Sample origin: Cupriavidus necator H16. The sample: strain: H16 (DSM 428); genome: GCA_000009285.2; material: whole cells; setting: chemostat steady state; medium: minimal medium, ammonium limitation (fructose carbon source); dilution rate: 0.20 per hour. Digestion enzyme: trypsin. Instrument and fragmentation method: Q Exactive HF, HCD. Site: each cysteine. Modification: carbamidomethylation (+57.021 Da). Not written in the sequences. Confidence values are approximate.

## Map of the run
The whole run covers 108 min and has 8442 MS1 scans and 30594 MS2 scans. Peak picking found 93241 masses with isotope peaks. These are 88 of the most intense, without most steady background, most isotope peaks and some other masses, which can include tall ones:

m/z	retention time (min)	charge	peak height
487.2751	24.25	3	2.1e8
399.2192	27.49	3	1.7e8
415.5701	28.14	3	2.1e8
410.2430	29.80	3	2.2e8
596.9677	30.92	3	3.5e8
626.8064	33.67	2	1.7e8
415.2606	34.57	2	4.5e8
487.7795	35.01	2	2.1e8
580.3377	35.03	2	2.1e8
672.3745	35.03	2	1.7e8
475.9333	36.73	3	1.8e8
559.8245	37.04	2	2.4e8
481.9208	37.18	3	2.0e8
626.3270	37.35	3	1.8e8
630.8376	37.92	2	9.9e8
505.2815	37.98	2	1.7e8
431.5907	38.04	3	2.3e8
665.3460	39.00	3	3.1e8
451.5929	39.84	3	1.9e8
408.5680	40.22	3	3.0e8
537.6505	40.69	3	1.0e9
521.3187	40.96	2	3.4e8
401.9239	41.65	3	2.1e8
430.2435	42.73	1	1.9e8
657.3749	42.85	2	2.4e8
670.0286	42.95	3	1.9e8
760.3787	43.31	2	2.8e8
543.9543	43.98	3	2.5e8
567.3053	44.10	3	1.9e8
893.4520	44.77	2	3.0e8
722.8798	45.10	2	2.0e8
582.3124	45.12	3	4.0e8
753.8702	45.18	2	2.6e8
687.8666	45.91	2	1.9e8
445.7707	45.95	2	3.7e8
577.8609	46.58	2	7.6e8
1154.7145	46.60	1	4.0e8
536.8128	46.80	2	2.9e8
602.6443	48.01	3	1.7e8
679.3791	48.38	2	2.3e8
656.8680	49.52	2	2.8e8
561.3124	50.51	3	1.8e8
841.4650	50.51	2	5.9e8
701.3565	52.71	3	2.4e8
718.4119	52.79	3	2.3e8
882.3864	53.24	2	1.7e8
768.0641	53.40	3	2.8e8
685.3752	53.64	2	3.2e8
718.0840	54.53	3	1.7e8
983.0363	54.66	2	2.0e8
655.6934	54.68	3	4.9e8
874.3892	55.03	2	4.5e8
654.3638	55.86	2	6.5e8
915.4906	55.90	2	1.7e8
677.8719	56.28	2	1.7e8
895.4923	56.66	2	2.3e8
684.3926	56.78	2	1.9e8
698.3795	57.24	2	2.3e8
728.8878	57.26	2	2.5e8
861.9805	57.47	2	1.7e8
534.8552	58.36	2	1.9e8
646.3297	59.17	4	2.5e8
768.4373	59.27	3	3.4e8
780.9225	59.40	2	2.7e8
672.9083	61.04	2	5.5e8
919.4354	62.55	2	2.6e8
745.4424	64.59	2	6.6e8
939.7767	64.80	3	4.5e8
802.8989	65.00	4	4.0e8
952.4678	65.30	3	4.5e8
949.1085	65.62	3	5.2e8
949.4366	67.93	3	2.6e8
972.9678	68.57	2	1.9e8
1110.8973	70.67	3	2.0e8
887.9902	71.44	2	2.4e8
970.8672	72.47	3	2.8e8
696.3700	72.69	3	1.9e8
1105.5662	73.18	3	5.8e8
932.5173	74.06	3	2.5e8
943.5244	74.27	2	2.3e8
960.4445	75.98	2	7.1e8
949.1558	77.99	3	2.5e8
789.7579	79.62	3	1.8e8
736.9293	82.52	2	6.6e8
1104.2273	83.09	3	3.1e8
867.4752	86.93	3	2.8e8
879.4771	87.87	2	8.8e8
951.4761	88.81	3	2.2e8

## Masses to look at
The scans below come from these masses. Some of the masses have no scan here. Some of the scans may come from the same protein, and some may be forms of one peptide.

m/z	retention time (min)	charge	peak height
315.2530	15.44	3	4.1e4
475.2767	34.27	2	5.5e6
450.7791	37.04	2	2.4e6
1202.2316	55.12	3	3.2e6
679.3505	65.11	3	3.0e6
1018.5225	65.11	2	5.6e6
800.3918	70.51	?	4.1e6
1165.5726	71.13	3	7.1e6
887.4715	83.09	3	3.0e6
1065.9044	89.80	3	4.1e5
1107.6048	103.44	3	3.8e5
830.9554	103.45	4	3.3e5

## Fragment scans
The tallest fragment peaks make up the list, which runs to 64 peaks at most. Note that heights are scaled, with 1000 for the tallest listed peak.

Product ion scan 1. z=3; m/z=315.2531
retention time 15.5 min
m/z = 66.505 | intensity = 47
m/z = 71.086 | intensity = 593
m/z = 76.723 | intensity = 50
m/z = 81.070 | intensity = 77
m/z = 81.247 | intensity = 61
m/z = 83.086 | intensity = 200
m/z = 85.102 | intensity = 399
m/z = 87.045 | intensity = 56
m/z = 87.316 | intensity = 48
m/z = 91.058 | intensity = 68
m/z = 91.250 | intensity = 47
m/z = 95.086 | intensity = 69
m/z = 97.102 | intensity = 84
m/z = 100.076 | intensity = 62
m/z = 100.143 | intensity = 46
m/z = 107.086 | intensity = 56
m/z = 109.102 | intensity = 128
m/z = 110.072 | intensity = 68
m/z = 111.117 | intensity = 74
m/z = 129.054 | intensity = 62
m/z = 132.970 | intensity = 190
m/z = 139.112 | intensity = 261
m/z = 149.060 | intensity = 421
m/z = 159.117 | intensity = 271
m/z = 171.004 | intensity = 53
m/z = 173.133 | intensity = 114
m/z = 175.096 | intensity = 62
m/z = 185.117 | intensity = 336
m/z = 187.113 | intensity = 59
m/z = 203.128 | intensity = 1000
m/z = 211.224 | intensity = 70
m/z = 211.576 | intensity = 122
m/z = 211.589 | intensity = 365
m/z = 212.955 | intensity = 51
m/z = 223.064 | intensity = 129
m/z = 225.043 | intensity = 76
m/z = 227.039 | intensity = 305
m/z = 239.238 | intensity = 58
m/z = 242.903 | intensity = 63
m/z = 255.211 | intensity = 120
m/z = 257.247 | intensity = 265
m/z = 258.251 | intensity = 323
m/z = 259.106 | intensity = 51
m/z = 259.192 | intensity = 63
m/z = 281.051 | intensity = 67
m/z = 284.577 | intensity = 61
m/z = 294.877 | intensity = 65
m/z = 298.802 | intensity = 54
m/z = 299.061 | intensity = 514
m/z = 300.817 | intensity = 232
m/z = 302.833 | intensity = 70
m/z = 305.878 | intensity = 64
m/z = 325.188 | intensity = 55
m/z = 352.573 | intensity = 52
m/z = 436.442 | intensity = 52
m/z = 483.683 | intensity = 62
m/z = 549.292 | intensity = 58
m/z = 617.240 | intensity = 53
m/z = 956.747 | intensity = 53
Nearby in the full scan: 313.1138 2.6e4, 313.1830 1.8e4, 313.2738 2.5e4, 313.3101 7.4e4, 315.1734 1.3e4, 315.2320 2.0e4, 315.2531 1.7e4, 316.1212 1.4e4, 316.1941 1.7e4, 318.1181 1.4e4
Call: not identified

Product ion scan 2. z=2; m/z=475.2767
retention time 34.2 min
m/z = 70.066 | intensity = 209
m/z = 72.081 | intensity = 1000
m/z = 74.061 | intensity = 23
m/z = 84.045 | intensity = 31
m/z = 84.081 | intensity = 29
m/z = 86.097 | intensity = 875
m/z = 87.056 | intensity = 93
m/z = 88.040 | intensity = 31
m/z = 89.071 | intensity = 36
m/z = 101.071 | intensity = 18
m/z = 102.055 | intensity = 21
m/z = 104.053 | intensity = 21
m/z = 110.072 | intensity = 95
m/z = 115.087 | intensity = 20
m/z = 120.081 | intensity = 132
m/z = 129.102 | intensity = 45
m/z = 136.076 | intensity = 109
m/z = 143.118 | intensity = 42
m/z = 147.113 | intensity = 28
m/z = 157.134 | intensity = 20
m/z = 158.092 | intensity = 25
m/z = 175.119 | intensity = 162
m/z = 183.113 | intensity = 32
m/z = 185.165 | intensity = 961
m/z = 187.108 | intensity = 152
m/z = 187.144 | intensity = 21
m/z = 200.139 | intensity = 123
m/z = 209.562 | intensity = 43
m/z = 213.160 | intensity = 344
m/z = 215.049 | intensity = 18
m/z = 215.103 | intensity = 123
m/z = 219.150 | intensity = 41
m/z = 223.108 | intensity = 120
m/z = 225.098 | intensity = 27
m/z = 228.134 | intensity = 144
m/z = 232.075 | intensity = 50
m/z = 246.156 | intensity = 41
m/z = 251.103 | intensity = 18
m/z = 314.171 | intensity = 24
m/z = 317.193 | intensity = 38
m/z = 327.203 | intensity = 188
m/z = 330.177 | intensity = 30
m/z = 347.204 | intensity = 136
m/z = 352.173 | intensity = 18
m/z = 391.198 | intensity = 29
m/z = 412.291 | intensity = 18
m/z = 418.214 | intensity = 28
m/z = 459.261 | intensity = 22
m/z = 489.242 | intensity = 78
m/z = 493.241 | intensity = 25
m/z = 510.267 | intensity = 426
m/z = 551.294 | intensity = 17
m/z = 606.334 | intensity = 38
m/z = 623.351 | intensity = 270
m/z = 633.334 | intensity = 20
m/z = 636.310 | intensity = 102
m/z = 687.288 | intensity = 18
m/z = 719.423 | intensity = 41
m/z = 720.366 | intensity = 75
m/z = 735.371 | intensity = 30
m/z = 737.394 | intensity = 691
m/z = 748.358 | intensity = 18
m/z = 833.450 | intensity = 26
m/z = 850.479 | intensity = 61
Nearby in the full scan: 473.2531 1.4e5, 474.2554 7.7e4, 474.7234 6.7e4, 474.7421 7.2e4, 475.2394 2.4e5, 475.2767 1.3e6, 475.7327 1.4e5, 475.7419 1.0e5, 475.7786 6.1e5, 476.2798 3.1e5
Call: VLNLYTAR (99%)
Fragment ions:
| m/z | ion |
|---|---|
| 175.12 | y1 |
| 246.16 | y2 |
| 347.20 | y3 |
| 510.27 | y4 |
| 623.35 | y5 |
| 737.39 | y6 |
| 850.48 | y7 |
| 213.16 | b2 |
| 327.20 | b3 |
| 158.09 | y1-NH3 |
| 330.18 | y3-NH3 |
| 493.24 | y4-NH3 |
| 720.37 | y6-NH3 |
| 833.45 | y7-NH3 |
| 185.17 | a2 |
| 200.14 | int(LN-CO) |
| 228.13 | int(LN) |
| 391.20 | int(NLY) |
| 72.08 | imm(V) |
| 74.06 | imm(T) |
| 86.10 | imm(L/I) |
| 87.06 | imm(N) |
| 136.08 | imm(Y) |

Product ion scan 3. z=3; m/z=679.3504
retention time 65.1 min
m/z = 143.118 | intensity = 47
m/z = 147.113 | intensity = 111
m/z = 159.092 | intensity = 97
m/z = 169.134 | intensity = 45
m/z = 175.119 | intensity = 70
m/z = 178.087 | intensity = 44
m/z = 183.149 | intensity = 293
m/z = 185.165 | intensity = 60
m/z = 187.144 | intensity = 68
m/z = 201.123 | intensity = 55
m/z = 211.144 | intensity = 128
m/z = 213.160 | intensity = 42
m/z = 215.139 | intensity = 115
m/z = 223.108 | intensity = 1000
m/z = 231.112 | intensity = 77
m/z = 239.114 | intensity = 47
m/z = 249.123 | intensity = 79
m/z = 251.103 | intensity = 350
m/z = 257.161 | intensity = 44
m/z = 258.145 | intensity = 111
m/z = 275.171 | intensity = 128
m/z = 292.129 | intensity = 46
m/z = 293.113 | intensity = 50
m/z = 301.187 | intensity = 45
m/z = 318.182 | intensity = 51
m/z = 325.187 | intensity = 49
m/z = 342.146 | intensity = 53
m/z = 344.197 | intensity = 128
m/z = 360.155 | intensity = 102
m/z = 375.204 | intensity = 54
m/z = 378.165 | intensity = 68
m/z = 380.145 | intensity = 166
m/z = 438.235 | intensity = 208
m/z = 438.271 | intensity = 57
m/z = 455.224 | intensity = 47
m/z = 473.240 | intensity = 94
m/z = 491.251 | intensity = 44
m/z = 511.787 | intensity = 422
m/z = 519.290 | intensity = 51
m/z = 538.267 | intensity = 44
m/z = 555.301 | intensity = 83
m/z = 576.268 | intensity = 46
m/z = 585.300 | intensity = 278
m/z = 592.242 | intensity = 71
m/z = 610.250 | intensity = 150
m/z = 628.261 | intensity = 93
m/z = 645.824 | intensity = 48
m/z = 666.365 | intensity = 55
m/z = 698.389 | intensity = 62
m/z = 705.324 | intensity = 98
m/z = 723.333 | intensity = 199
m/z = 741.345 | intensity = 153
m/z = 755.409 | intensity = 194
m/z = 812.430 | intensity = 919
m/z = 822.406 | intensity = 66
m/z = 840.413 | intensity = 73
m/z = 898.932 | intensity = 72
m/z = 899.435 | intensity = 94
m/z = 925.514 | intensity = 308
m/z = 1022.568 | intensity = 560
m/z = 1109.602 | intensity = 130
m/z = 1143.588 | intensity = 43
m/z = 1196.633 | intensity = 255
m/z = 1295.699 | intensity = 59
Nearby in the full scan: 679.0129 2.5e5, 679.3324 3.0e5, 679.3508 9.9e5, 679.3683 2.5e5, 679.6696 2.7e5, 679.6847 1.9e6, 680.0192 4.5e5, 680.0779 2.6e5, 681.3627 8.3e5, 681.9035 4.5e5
Call: SYEFTLVSSPLGGIFYQK (99%)
Fragment ions:
| m/z | ion |
|---|---|
| 147.11 | y1 |
| 275.17 | y2 |
| 438.24 | y3 |
| 585.30 | y4 |
| 698.39 | y5 |
| 755.41 | y6 |
| 812.43 | y7 |
| 925.51 | y8 |
| 1022.57 | y9 |
| 511.79 | y9++ |
| 1109.60 | y10 |
| 555.30 | y10++ |
| 1196.63 | y11 |
| 1295.70 | y12 |
| 251.10 | b2 |
| 380.15 | b3 |
| 628.26 | b5 |
| 741.35 | b6 |
| 840.41 | b7 |
| 257.16 | y2-H2O |
| 258.15 | y2-NH3 |
| 610.25 | b5-H2O |
| 723.33 | b6-H2O |
| 822.41 | b7-H2O |
| 223.11 | a2 |
| 183.15 | int(PL-CO) |
| 185.17 | int(LV-CO) |
| 187.14 | int(TL-CO) |
| 211.14 | int(PL) |
| 213.16 | int(LV) |
| 215.14 | int(TL) |
| 231.11 | int(FT-H2O) |
| 249.12 | int(FT) |
| 292.13 | int(YQ) |
| 293.11 | int(YE) |
| 318.18 | int(GIF) |
| 325.19 | int(PLGG) |
| 360.16 | int(EFT-H2O) |
| 375.20 | int(GGIF) |
| 378.17 | int(EFT) |
| 438.27 | int(PLGGI) |
| 491.25 | int(EFTL) |

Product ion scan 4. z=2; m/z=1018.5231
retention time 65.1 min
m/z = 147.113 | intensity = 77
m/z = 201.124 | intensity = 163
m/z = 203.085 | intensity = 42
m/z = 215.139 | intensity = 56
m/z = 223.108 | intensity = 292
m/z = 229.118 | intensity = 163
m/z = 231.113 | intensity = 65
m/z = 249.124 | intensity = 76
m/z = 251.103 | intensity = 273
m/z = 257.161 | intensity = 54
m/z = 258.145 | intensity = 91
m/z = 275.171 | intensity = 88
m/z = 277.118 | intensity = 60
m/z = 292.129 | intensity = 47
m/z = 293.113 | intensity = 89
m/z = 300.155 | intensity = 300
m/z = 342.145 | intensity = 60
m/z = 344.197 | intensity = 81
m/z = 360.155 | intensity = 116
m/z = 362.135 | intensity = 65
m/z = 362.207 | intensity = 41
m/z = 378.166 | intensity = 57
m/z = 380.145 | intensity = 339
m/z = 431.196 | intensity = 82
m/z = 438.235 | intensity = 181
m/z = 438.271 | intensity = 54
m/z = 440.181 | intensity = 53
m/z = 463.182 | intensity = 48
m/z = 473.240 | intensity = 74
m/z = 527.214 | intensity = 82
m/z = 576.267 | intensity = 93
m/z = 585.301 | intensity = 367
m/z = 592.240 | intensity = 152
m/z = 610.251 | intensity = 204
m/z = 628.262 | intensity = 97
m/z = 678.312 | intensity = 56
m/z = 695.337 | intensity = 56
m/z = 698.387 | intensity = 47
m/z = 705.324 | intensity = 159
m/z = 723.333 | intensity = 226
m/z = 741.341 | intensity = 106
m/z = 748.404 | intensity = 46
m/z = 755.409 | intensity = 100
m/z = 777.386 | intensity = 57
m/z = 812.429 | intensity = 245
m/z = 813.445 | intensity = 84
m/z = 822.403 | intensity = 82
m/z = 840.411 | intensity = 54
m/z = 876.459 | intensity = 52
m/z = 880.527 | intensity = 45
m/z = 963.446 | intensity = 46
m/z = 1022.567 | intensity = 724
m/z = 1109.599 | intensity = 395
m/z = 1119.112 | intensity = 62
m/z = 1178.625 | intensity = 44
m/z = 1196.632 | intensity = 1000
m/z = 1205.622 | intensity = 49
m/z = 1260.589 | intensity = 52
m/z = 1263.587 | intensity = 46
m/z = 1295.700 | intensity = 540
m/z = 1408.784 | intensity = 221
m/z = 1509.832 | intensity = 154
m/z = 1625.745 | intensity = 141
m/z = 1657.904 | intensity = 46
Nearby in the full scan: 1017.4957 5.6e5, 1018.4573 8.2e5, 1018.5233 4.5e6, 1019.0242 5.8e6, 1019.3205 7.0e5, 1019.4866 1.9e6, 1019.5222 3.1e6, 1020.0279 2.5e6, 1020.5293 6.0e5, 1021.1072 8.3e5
Same neutral mass as scan 3, at another charge and at about the same time. The peaks in common include scan 3's y4, y5, y6, y7, y9, y10, y11 and y12.
Call: SYEFTLVSSPLGGIFYQK (99%)
Fragment ions:
| m/z | ion |
|---|---|
| 147.11 | y1 |
| 275.17 | y2 |
| 438.24 | y3 |
| 585.30 | y4 |
| 698.39 | y5 |
| 755.41 | y6 |
| 812.43 | y7 |
| 1022.57 | y9 |
| 1109.60 | y10 |
| 1196.63 | y11 |
| 1295.70 | y12 |
| 1408.78 | y13 |
| 1509.83 | y14 |
| 251.10 | b2 |
| 380.15 | b3 |
| 527.21 | b4 |
| 628.26 | b5 |
| 741.34 | b6 |
| 840.41 | b7 |
| 257.16 | y2-H2O |
| 258.15 | y2-NH3 |
| 1178.63 | y11-H2O |
| 362.14 | b3-H2O |
| 610.25 | b5-H2O |
| 723.33 | b6-H2O |
| 822.40 | b7-H2O |
| 223.11 | a2 |
| 215.14 | int(TL) |
| 231.11 | int(FT-H2O) |
| 249.12 | int(FT) |
| 277.12 | int(EF) |
| 292.13 | int(YQ) |
| 293.11 | int(YE) |
| 344.20 | int(FTL-H2O) |
| 360.16 | int(EFT-H2O) |
| 362.21 | int(FTL) |
| 378.17 | int(EFT) |
| 438.27 | int(PLGGI) |
| 440.18 | int(YEF) |

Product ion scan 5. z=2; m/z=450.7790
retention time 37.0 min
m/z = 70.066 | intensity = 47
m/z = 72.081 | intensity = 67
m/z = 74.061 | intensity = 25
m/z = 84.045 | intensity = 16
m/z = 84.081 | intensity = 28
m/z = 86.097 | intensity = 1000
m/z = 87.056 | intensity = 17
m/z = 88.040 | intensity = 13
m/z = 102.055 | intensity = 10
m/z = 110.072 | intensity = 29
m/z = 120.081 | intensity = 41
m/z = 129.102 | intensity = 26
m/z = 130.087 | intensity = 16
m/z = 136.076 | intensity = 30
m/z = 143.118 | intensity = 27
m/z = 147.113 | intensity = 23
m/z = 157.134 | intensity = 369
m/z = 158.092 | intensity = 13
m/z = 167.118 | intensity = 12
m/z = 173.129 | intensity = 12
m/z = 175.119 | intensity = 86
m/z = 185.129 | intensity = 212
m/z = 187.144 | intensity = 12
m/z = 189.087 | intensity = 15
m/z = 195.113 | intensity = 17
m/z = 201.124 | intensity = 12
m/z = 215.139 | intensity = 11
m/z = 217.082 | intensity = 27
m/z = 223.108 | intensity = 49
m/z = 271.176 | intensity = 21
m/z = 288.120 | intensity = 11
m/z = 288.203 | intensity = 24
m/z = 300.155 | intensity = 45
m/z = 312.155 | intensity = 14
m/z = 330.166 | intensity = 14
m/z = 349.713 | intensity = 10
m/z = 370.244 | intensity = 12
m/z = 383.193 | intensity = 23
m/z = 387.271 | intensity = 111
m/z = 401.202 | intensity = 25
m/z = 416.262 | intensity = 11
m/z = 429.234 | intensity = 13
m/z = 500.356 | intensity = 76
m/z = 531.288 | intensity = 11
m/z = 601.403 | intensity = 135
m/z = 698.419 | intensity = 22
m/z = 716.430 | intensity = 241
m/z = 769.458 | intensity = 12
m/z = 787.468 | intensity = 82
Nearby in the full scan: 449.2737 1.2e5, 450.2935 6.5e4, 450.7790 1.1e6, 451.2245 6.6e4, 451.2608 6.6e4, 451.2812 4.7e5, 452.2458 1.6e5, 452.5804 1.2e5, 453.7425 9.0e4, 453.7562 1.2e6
Call: LADTIVLR (99%)
Fragment ions:
| m/z | ion |
|---|---|
| 175.12 | y1 |
| 288.20 | y2 |
| 387.27 | y3 |
| 500.36 | y4 |
| 601.40 | y5 |
| 716.43 | y6 |
| 787.47 | y7 |
| 185.13 | b2 |
| 300.16 | b3 |
| 401.20 | b4 |
| 158.09 | y1-NH3 |
| 271.18 | y2-NH3 |
| 370.24 | y3-NH3 |
| 698.42 | y6-H2O |
| 349.71 | y6-H2O++ |
| 769.46 | y7-H2O |
| 167.12 | b2-H2O |
| 383.19 | b4-H2O |
| 157.13 | a2 |
| 187.14 | int(TI-CO) |
| 189.09 | int(DT-CO) |
| 215.14 | int(TI) |
| 217.08 | int(DT) |
| 288.12 | int(ADT) |
| 312.16 | int(DTI-H2O) |
| 330.17 | int(DTI) |
| 429.23 | int(DTIV) |
| 72.08 | imm(V) |
| 74.06 | imm(T) |
| 86.10 | imm(L/I) |
| 88.04 | imm(D) |

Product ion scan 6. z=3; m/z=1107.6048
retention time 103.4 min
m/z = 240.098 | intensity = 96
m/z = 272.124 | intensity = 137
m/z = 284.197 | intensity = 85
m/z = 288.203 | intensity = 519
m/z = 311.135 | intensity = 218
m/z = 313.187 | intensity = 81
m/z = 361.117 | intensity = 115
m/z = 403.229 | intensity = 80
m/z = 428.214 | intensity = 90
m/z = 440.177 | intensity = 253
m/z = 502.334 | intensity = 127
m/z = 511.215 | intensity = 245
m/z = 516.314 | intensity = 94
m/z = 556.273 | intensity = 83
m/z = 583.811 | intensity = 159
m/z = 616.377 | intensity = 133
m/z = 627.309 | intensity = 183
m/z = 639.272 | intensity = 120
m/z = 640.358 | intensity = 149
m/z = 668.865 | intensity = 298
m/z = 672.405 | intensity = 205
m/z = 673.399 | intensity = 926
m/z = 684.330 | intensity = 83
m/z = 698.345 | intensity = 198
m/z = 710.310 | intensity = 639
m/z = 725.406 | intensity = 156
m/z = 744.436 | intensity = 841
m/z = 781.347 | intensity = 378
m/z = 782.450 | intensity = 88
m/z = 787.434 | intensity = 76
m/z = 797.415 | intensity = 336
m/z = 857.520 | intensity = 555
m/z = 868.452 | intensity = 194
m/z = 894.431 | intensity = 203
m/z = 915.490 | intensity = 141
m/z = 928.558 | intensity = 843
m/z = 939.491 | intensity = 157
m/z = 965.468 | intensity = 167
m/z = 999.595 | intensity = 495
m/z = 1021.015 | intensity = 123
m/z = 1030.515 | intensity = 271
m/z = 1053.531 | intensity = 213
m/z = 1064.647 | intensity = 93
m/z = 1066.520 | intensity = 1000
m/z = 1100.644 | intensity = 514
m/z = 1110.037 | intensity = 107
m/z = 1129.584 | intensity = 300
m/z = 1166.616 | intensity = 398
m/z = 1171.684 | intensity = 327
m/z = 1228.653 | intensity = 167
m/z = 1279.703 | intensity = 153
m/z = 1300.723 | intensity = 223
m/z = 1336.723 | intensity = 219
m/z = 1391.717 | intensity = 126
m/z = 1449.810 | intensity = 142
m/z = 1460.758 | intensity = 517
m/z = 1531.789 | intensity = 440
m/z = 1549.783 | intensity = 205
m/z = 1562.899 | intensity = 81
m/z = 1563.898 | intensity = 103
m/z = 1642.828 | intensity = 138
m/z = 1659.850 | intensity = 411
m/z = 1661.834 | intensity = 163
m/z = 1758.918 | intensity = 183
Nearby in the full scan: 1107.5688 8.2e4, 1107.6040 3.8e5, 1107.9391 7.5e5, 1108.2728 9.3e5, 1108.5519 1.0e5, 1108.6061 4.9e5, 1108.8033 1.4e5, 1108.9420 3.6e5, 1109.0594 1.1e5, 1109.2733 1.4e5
Call: AAGIDAQAVAANIIGLLVQACEATAALAGNTLLR (99%)
Fragment ions:
| m/z | ion |
|---|---|
| 288.20 | y2 |
| 502.33 | y4 |
| 616.38 | y5 |
| 673.40 | y6 |
| 744.44 | y7 |
| 857.52 | y8 |
| 928.56 | y9 |
| 999.60 | y10 |
| 1100.64 | y11 |
| 1171.68 | y12 |
| 1300.72 | y13 |
| 1460.76 | y14 |
| 1531.79 | y15 |
| 1659.85 | y16 |
| 1758.92 | y17 |
| 313.19 | b4 |
| 428.21 | b5 |
| 627.31 | b7 |
| 698.35 | b8 |
| 797.42 | b9 |
| 868.45 | b10 |
| 939.49 | b11 |
| 1053.53 | b12 |
| 1166.62 | b13 |
| 1279.70 | b14 |
| 1336.72 | b15 |
| 1449.81 | b16 |
| 1562.90 | b17 |
| 1642.83 | y16-NH3 |
| 284.20 | int(IIG) |
| 361.12 | int(ACE) |
| 1563.90 | b17 iso1 |

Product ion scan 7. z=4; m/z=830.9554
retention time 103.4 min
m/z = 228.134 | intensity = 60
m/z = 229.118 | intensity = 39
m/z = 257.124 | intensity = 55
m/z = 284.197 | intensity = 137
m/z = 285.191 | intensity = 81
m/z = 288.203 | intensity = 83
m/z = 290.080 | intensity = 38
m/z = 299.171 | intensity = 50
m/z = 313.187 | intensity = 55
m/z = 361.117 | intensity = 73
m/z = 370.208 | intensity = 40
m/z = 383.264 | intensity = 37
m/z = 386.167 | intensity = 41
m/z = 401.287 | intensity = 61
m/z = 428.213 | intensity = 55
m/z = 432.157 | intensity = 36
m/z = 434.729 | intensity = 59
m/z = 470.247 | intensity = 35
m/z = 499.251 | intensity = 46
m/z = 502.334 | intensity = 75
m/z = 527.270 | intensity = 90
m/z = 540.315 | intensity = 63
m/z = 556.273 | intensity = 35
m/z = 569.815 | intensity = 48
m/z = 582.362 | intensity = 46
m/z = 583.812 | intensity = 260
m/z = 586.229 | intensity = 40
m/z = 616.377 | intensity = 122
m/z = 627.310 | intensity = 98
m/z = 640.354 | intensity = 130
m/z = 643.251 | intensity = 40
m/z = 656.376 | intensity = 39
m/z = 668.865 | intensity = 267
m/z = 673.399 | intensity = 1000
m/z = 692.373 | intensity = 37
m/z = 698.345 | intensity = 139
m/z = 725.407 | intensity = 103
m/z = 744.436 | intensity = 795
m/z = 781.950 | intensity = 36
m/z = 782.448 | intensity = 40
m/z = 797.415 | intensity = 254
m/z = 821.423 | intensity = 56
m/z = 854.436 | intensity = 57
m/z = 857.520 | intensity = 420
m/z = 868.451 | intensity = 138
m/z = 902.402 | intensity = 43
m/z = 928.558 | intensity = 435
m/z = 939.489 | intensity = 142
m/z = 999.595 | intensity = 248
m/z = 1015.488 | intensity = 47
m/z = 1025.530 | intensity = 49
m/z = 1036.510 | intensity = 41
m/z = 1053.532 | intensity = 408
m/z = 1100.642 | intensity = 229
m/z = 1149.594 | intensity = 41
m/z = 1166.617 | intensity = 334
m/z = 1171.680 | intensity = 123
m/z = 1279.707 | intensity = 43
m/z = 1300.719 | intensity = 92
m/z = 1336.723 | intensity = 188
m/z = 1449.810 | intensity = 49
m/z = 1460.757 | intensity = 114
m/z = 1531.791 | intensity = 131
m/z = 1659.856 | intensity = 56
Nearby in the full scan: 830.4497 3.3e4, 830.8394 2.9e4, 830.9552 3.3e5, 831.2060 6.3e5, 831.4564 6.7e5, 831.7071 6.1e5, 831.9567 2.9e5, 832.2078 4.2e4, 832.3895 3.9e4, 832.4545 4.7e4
Same neutral mass as scan 6, at another charge and at about the same time. Shared peaks include scan 6's y9, y10, y11, y12, y13, y14, y15 and y16.
Call: AAGIDAQAVAANIIGLLVQACEATAALAGNTLLR (99%)
Fragment ions:
| m/z | ion |
|---|---|
| 288.20 | y2 |
| 401.29 | y3 |
| 502.33 | y4 |
| 616.38 | y5 |
| 673.40 | y6 |
| 744.44 | y7 |
| 857.52 | y8 |
| 928.56 | y9 |
| 999.60 | y10 |
| 1100.64 | y11 |
| 1171.68 | y12 |
| 1300.72 | y13 |
| 1460.76 | y14 |
| 1531.79 | y15 |
| 1659.86 | y16 |
| 313.19 | b4 |
| 428.21 | b5 |
| 499.25 | b6 |
| 627.31 | b7 |
| 698.35 | b8 |
| 797.42 | b9 |
| 868.45 | b10 |
| 939.49 | b11 |
| 1053.53 | b12 |
| 1166.62 | b13 |
| 1279.71 | b14 |
| 1336.72 | b15 |
| 1449.81 | b16 |
| 656.38 | y6-NH3 |
| 821.42 | y16-H2O++ |
| 1036.51 | b12-NH3 |
| 1149.59 | b13-NH3 |
| 285.19 | a4 |
| 228.13 | int(NI) |
| 229.12 | int(ID) |
| 257.12 | int(AAN) |
| 284.20 | int(IIG) |
| 290.08 | int(CE) |
| 299.17 | int(QAV) |
| 361.12 | int(ACE) |
| 370.21 | int(AQAV) |
| 383.26 | int(GLLV) |
| 386.17 | int(DAQA) |
| 432.16 | int(ACEA) |

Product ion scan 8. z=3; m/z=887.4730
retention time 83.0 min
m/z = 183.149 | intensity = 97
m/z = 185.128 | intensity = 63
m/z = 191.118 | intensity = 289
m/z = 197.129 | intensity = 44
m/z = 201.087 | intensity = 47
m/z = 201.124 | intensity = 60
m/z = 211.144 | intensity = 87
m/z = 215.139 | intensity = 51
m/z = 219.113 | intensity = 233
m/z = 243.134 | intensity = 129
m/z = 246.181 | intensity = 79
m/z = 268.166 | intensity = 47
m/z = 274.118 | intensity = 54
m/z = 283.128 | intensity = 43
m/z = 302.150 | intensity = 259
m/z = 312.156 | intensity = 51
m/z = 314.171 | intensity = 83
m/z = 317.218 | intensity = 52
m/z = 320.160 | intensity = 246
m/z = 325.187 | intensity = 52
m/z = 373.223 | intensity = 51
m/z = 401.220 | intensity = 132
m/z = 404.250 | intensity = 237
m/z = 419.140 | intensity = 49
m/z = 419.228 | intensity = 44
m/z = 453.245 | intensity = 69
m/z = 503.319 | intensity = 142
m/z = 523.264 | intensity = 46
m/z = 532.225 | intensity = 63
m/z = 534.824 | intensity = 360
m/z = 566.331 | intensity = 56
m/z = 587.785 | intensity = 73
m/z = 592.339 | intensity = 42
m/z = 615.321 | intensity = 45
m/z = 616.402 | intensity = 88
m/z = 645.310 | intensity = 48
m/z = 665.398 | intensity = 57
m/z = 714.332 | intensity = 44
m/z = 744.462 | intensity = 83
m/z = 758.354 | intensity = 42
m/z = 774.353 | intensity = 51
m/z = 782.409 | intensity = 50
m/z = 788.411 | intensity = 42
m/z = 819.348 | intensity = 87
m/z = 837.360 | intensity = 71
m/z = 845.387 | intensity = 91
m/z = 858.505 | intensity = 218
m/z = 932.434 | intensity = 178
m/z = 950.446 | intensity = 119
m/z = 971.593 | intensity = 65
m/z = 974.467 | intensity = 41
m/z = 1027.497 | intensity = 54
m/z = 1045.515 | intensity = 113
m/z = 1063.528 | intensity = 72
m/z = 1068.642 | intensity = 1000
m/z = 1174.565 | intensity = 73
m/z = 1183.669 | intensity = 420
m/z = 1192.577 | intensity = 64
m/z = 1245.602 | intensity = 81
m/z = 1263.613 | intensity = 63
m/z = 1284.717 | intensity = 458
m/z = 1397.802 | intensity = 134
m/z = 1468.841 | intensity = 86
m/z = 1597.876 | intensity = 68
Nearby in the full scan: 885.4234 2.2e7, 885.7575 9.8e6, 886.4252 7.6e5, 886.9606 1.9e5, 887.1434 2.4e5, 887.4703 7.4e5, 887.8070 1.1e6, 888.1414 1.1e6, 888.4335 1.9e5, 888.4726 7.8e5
Call: not identified

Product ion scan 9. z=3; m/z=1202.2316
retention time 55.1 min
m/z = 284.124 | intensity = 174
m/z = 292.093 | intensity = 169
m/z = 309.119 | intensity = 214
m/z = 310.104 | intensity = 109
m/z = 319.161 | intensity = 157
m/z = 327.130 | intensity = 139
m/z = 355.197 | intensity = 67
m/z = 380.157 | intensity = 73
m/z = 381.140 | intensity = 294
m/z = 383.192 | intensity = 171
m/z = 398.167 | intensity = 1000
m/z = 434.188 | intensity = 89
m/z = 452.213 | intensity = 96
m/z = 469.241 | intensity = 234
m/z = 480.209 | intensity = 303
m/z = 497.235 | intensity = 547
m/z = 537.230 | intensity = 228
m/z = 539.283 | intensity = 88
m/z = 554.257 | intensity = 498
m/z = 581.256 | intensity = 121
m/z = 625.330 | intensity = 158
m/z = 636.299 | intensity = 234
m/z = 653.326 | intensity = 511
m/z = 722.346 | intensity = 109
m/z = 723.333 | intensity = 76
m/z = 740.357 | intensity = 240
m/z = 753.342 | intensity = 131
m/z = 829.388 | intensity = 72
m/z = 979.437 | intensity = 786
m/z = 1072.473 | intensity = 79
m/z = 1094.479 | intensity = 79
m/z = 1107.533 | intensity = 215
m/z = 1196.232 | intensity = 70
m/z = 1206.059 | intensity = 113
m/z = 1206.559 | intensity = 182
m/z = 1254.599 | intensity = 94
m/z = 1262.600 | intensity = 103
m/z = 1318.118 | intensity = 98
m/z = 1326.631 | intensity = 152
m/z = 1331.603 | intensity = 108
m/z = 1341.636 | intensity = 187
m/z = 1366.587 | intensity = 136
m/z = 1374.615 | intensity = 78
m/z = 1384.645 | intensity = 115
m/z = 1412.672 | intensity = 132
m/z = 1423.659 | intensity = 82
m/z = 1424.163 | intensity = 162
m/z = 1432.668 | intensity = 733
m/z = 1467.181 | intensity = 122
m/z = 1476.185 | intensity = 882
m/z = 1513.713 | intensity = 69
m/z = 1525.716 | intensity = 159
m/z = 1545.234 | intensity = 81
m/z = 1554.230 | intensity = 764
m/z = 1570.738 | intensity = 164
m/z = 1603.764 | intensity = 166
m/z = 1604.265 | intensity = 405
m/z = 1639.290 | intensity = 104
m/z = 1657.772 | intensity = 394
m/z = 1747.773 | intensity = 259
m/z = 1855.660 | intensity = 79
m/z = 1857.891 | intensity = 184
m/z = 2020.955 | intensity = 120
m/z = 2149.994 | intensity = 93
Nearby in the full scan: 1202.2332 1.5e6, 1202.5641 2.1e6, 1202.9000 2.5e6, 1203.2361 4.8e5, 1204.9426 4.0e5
Call: NPDAVGVSPDQLNFEYSISGTASFKPETAFDDGK isolated at M+1 (99%)
Fragment ions:
| m/z | ion |
|---|---|
| 319.16 | y3 |
| 434.19 | y4 |
| 581.26 | y5 |
| 753.34 | y7 |
| 979.44 | y9 |
| 1107.53 | y10 |
| 1254.60 | y11 |
| 1341.64 | y12 |
| 1412.67 | y13 |
| 1513.71 | y14 |
| 1570.74 | y15 |
| 1657.77 | y16 |
| 829.39 | y16++ |
| 1857.89 | y18 |
| 2020.96 | y19 |
| 2149.99 | y20 |
| 1206.06 | y22++ |
| 1262.60 | y23++ |
| 1326.63 | y24++ |
| 1432.67 | y26++ |
| 1476.19 | y27++ |
| 1525.72 | y28++ |
| 1554.23 | y29++ |
| 1603.76 | y30++ |
| 1639.29 | y31++ |
| 327.13 | b3 |
| 398.17 | b4 |
| 497.24 | b5 |
| 554.26 | b6 |
| 653.33 | b7 |
| 740.36 | b8 |
| 1318.12 | y24-NH3++ |
| 1423.66 | y26-H2O++ |
| 1424.16 | y26-NH3++ |
| 1467.18 | y27-H2O++ |
| 1545.23 | y29-H2O++ |
| 309.12 | b3-H2O |
| 310.10 | b3-NH3 |
| 380.16 | b4-H2O |
| 381.14 | b4-NH3 |
| 480.21 | b5-NH3 |
| 537.23 | b6-NH3 |
| 636.30 | b7-NH3 |
| 722.35 | b8-H2O |
| 723.33 | b8-NH3 |
| 469.24 | a5 |
| 625.33 | a7 |
| 1196.23 | prec-NH3+++ |
| 284.12 | int(PDA) |
| 355.20 | int(KPE) |
| 383.19 | int(PDAV) |
| 539.28 | int(PDAVGV) |
| 1206.56 | y22++ iso1 |
| 1604.27 | y30++ iso1 |

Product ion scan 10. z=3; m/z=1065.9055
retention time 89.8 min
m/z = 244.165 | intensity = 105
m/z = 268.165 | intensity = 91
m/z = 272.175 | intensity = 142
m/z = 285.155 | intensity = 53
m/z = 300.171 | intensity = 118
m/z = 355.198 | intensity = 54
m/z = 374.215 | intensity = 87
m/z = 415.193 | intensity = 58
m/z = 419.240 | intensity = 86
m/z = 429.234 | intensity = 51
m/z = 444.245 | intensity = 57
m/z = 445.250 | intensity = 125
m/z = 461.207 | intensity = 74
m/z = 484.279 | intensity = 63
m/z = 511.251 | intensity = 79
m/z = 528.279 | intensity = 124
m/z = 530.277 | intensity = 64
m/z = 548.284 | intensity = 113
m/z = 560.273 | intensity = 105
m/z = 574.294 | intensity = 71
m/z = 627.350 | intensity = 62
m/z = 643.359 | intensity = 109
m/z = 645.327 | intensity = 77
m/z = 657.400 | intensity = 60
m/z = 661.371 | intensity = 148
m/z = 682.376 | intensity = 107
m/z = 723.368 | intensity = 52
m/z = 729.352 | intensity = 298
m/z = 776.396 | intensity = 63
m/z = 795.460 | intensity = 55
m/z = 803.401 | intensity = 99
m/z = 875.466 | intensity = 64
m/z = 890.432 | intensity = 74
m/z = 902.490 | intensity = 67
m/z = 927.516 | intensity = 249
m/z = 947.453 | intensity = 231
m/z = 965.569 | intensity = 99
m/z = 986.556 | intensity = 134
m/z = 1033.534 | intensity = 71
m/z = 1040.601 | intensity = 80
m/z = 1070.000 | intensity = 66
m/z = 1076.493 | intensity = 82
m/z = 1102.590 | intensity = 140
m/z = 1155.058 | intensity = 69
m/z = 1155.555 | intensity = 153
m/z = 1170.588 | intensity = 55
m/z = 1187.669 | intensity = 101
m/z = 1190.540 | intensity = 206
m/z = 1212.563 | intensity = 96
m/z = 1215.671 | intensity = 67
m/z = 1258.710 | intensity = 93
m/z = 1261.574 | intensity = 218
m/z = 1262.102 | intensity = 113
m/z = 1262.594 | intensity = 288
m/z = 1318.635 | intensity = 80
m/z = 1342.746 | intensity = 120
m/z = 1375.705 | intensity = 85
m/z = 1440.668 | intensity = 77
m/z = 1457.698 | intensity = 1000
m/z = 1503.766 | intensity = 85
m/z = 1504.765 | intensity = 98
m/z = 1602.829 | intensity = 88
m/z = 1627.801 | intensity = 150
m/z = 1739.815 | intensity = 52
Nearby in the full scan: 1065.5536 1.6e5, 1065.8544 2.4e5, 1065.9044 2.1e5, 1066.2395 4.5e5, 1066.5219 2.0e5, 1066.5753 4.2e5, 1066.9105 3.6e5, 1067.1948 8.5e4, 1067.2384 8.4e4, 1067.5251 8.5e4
Call: WLFTLPVVTVADLLGLPVANEGSSAAEAAQR (99%)
Fragment ions:
| m/z | ion |
|---|---|
| 374.22 | y3 |
| 445.25 | y4 |
| 574.29 | y5 |
| 645.33 | y6 |
| 803.40 | y8 |
| 890.43 | y9 |
| 947.45 | y10 |
| 1076.49 | y11 |
| 1190.54 | y12 |
| 1261.57 | y13 |
| 1457.70 | y15 |
| 729.35 | y15++ |
| 1627.80 | y17 |
| 300.17 | b2 |
| 548.28 | b4 |
| 661.37 | b5 |
| 1342.75 | b12 |
| 1440.67 | y15-NH3 |
| 530.28 | b4-H2O |
| 643.36 | b5-H2O |
| 272.18 | a2 |
| 419.24 | a3 |
| 268.17 | int(GLP) |
| 285.16 | int(VAN) |
| 511.25 | int(PVANE) |

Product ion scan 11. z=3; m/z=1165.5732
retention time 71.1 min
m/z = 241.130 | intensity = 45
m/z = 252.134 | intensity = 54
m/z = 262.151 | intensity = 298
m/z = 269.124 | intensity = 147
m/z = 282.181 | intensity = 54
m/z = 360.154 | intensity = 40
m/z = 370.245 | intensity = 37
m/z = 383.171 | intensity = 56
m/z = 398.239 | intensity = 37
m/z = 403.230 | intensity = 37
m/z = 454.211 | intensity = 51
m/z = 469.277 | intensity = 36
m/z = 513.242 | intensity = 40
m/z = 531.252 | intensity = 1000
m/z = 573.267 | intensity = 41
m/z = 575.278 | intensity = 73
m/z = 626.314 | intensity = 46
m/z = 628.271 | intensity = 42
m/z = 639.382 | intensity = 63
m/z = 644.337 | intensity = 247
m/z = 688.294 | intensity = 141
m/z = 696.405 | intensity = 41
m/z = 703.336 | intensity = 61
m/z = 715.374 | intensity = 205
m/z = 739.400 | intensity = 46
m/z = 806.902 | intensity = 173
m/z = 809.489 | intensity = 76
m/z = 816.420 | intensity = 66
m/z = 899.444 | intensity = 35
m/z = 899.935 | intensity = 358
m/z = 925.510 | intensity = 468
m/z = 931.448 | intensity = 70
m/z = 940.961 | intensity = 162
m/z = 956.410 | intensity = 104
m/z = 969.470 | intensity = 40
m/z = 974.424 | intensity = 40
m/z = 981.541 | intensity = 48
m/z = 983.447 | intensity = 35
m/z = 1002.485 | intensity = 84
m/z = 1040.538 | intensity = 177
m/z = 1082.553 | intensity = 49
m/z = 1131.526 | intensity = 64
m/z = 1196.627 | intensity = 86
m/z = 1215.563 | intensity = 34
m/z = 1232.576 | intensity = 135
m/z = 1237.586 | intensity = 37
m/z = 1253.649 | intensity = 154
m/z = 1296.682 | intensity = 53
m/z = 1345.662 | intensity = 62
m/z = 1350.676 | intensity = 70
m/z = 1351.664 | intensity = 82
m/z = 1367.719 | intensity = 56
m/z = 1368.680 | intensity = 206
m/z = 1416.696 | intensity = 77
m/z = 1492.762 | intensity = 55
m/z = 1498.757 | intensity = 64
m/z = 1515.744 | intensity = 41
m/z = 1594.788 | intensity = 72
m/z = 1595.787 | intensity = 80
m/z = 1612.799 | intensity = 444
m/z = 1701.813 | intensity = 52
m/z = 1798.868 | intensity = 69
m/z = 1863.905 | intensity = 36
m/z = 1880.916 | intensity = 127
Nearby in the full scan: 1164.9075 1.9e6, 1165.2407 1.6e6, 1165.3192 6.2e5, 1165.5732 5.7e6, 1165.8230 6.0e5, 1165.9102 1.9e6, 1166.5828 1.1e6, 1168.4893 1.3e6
Call: LGAGVAGLGIGDLSDAMNPGNPFN[Deamidated]GGVDPIALPGDSR isolated at M+2 (90%)
Fragment ions:
| m/z | ion |
|---|---|
| 262.15 | y2 |
| 531.25 | y5 |
| 644.34 | y6 |
| 715.37 | y7 |
| 925.51 | y9 |
| 1040.54 | y10 |
| 1196.63 | y12 |
| 1253.65 | y13 |
| 1368.68 | y14 |
| 1515.74 | y15 |
| 806.90 | y16++ |
| 940.96 | y19++ |
| 398.24 | b5 |
| 469.28 | b6 |
| 639.38 | b8 |
| 696.41 | b9 |
| 809.49 | b10 |
| 981.54 | b12 |
| 1296.68 | b15 |
| 1367.72 | b16 |
| 1498.76 | b17 |
| 1612.80 | b18 |
| 1880.92 | b21 |
| 360.15 | y3-NH3 |
| 513.24 | y5-H2O |
| 1350.68 | y14-H2O |
| 1594.79 | b18-H2O |
| 1595.79 | b18-NH3 |
| 1863.91 | b21-NH3 |
| 370.25 | a5 |
| 269.12 | int(NPG) |
| 282.18 | int(PIA) |
| 573.27 | int(PFN[Deamidated]GGV) |
| 628.27 | int(PGNPFN[Deamidated]) |

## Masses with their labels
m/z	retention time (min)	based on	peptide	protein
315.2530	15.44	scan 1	not assigned	-
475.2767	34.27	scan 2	VLNLYTAR	ABC-type transporter, periplasmic component: FeTfamily (Q0KDL4)
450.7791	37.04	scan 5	LADTIVLR	trbG
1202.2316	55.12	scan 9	NPDAVGVSPDQLNFEYSISGTASFKPETAFDDGK isolated at M+1	trbG
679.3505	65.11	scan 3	SYEFTLVSSPLGGIFYQK	trbG
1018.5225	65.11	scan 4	SYEFTLVSSPLGGIFYQK	trbG
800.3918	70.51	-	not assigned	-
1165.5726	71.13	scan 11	LGAGVAGLGIGDLSDAMNPGNPFN[Deamidated]GGVDPIALPGDSR isolated at M+2	trbG
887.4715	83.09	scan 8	not assigned	-
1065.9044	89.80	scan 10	WLFTLPVVTVADLLGLPVANEGSSAAEAAQR	cypX
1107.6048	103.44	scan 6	AAGIDAQAVAANIIGLLVQACEATAALAGNTLLR	cypX
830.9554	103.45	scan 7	AAGIDAQAVAANIIGLLVQACEATAALAGNTLLR	cypX

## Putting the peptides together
- Scans 3, 4, 5, 9 and 11: 4 peptides of Putative cannel-forming protein (trbG, Q7WWY5). These scans cover residues 39-75, 150-167, 203-236 and 278-285 of its 304 residues.
- Scans 6, 7 and 10: 2 peptides of Cytochrome P450 (cypX, Q0JYI6). These scans cover residues 138-168 and 218-251 of its 374 residues.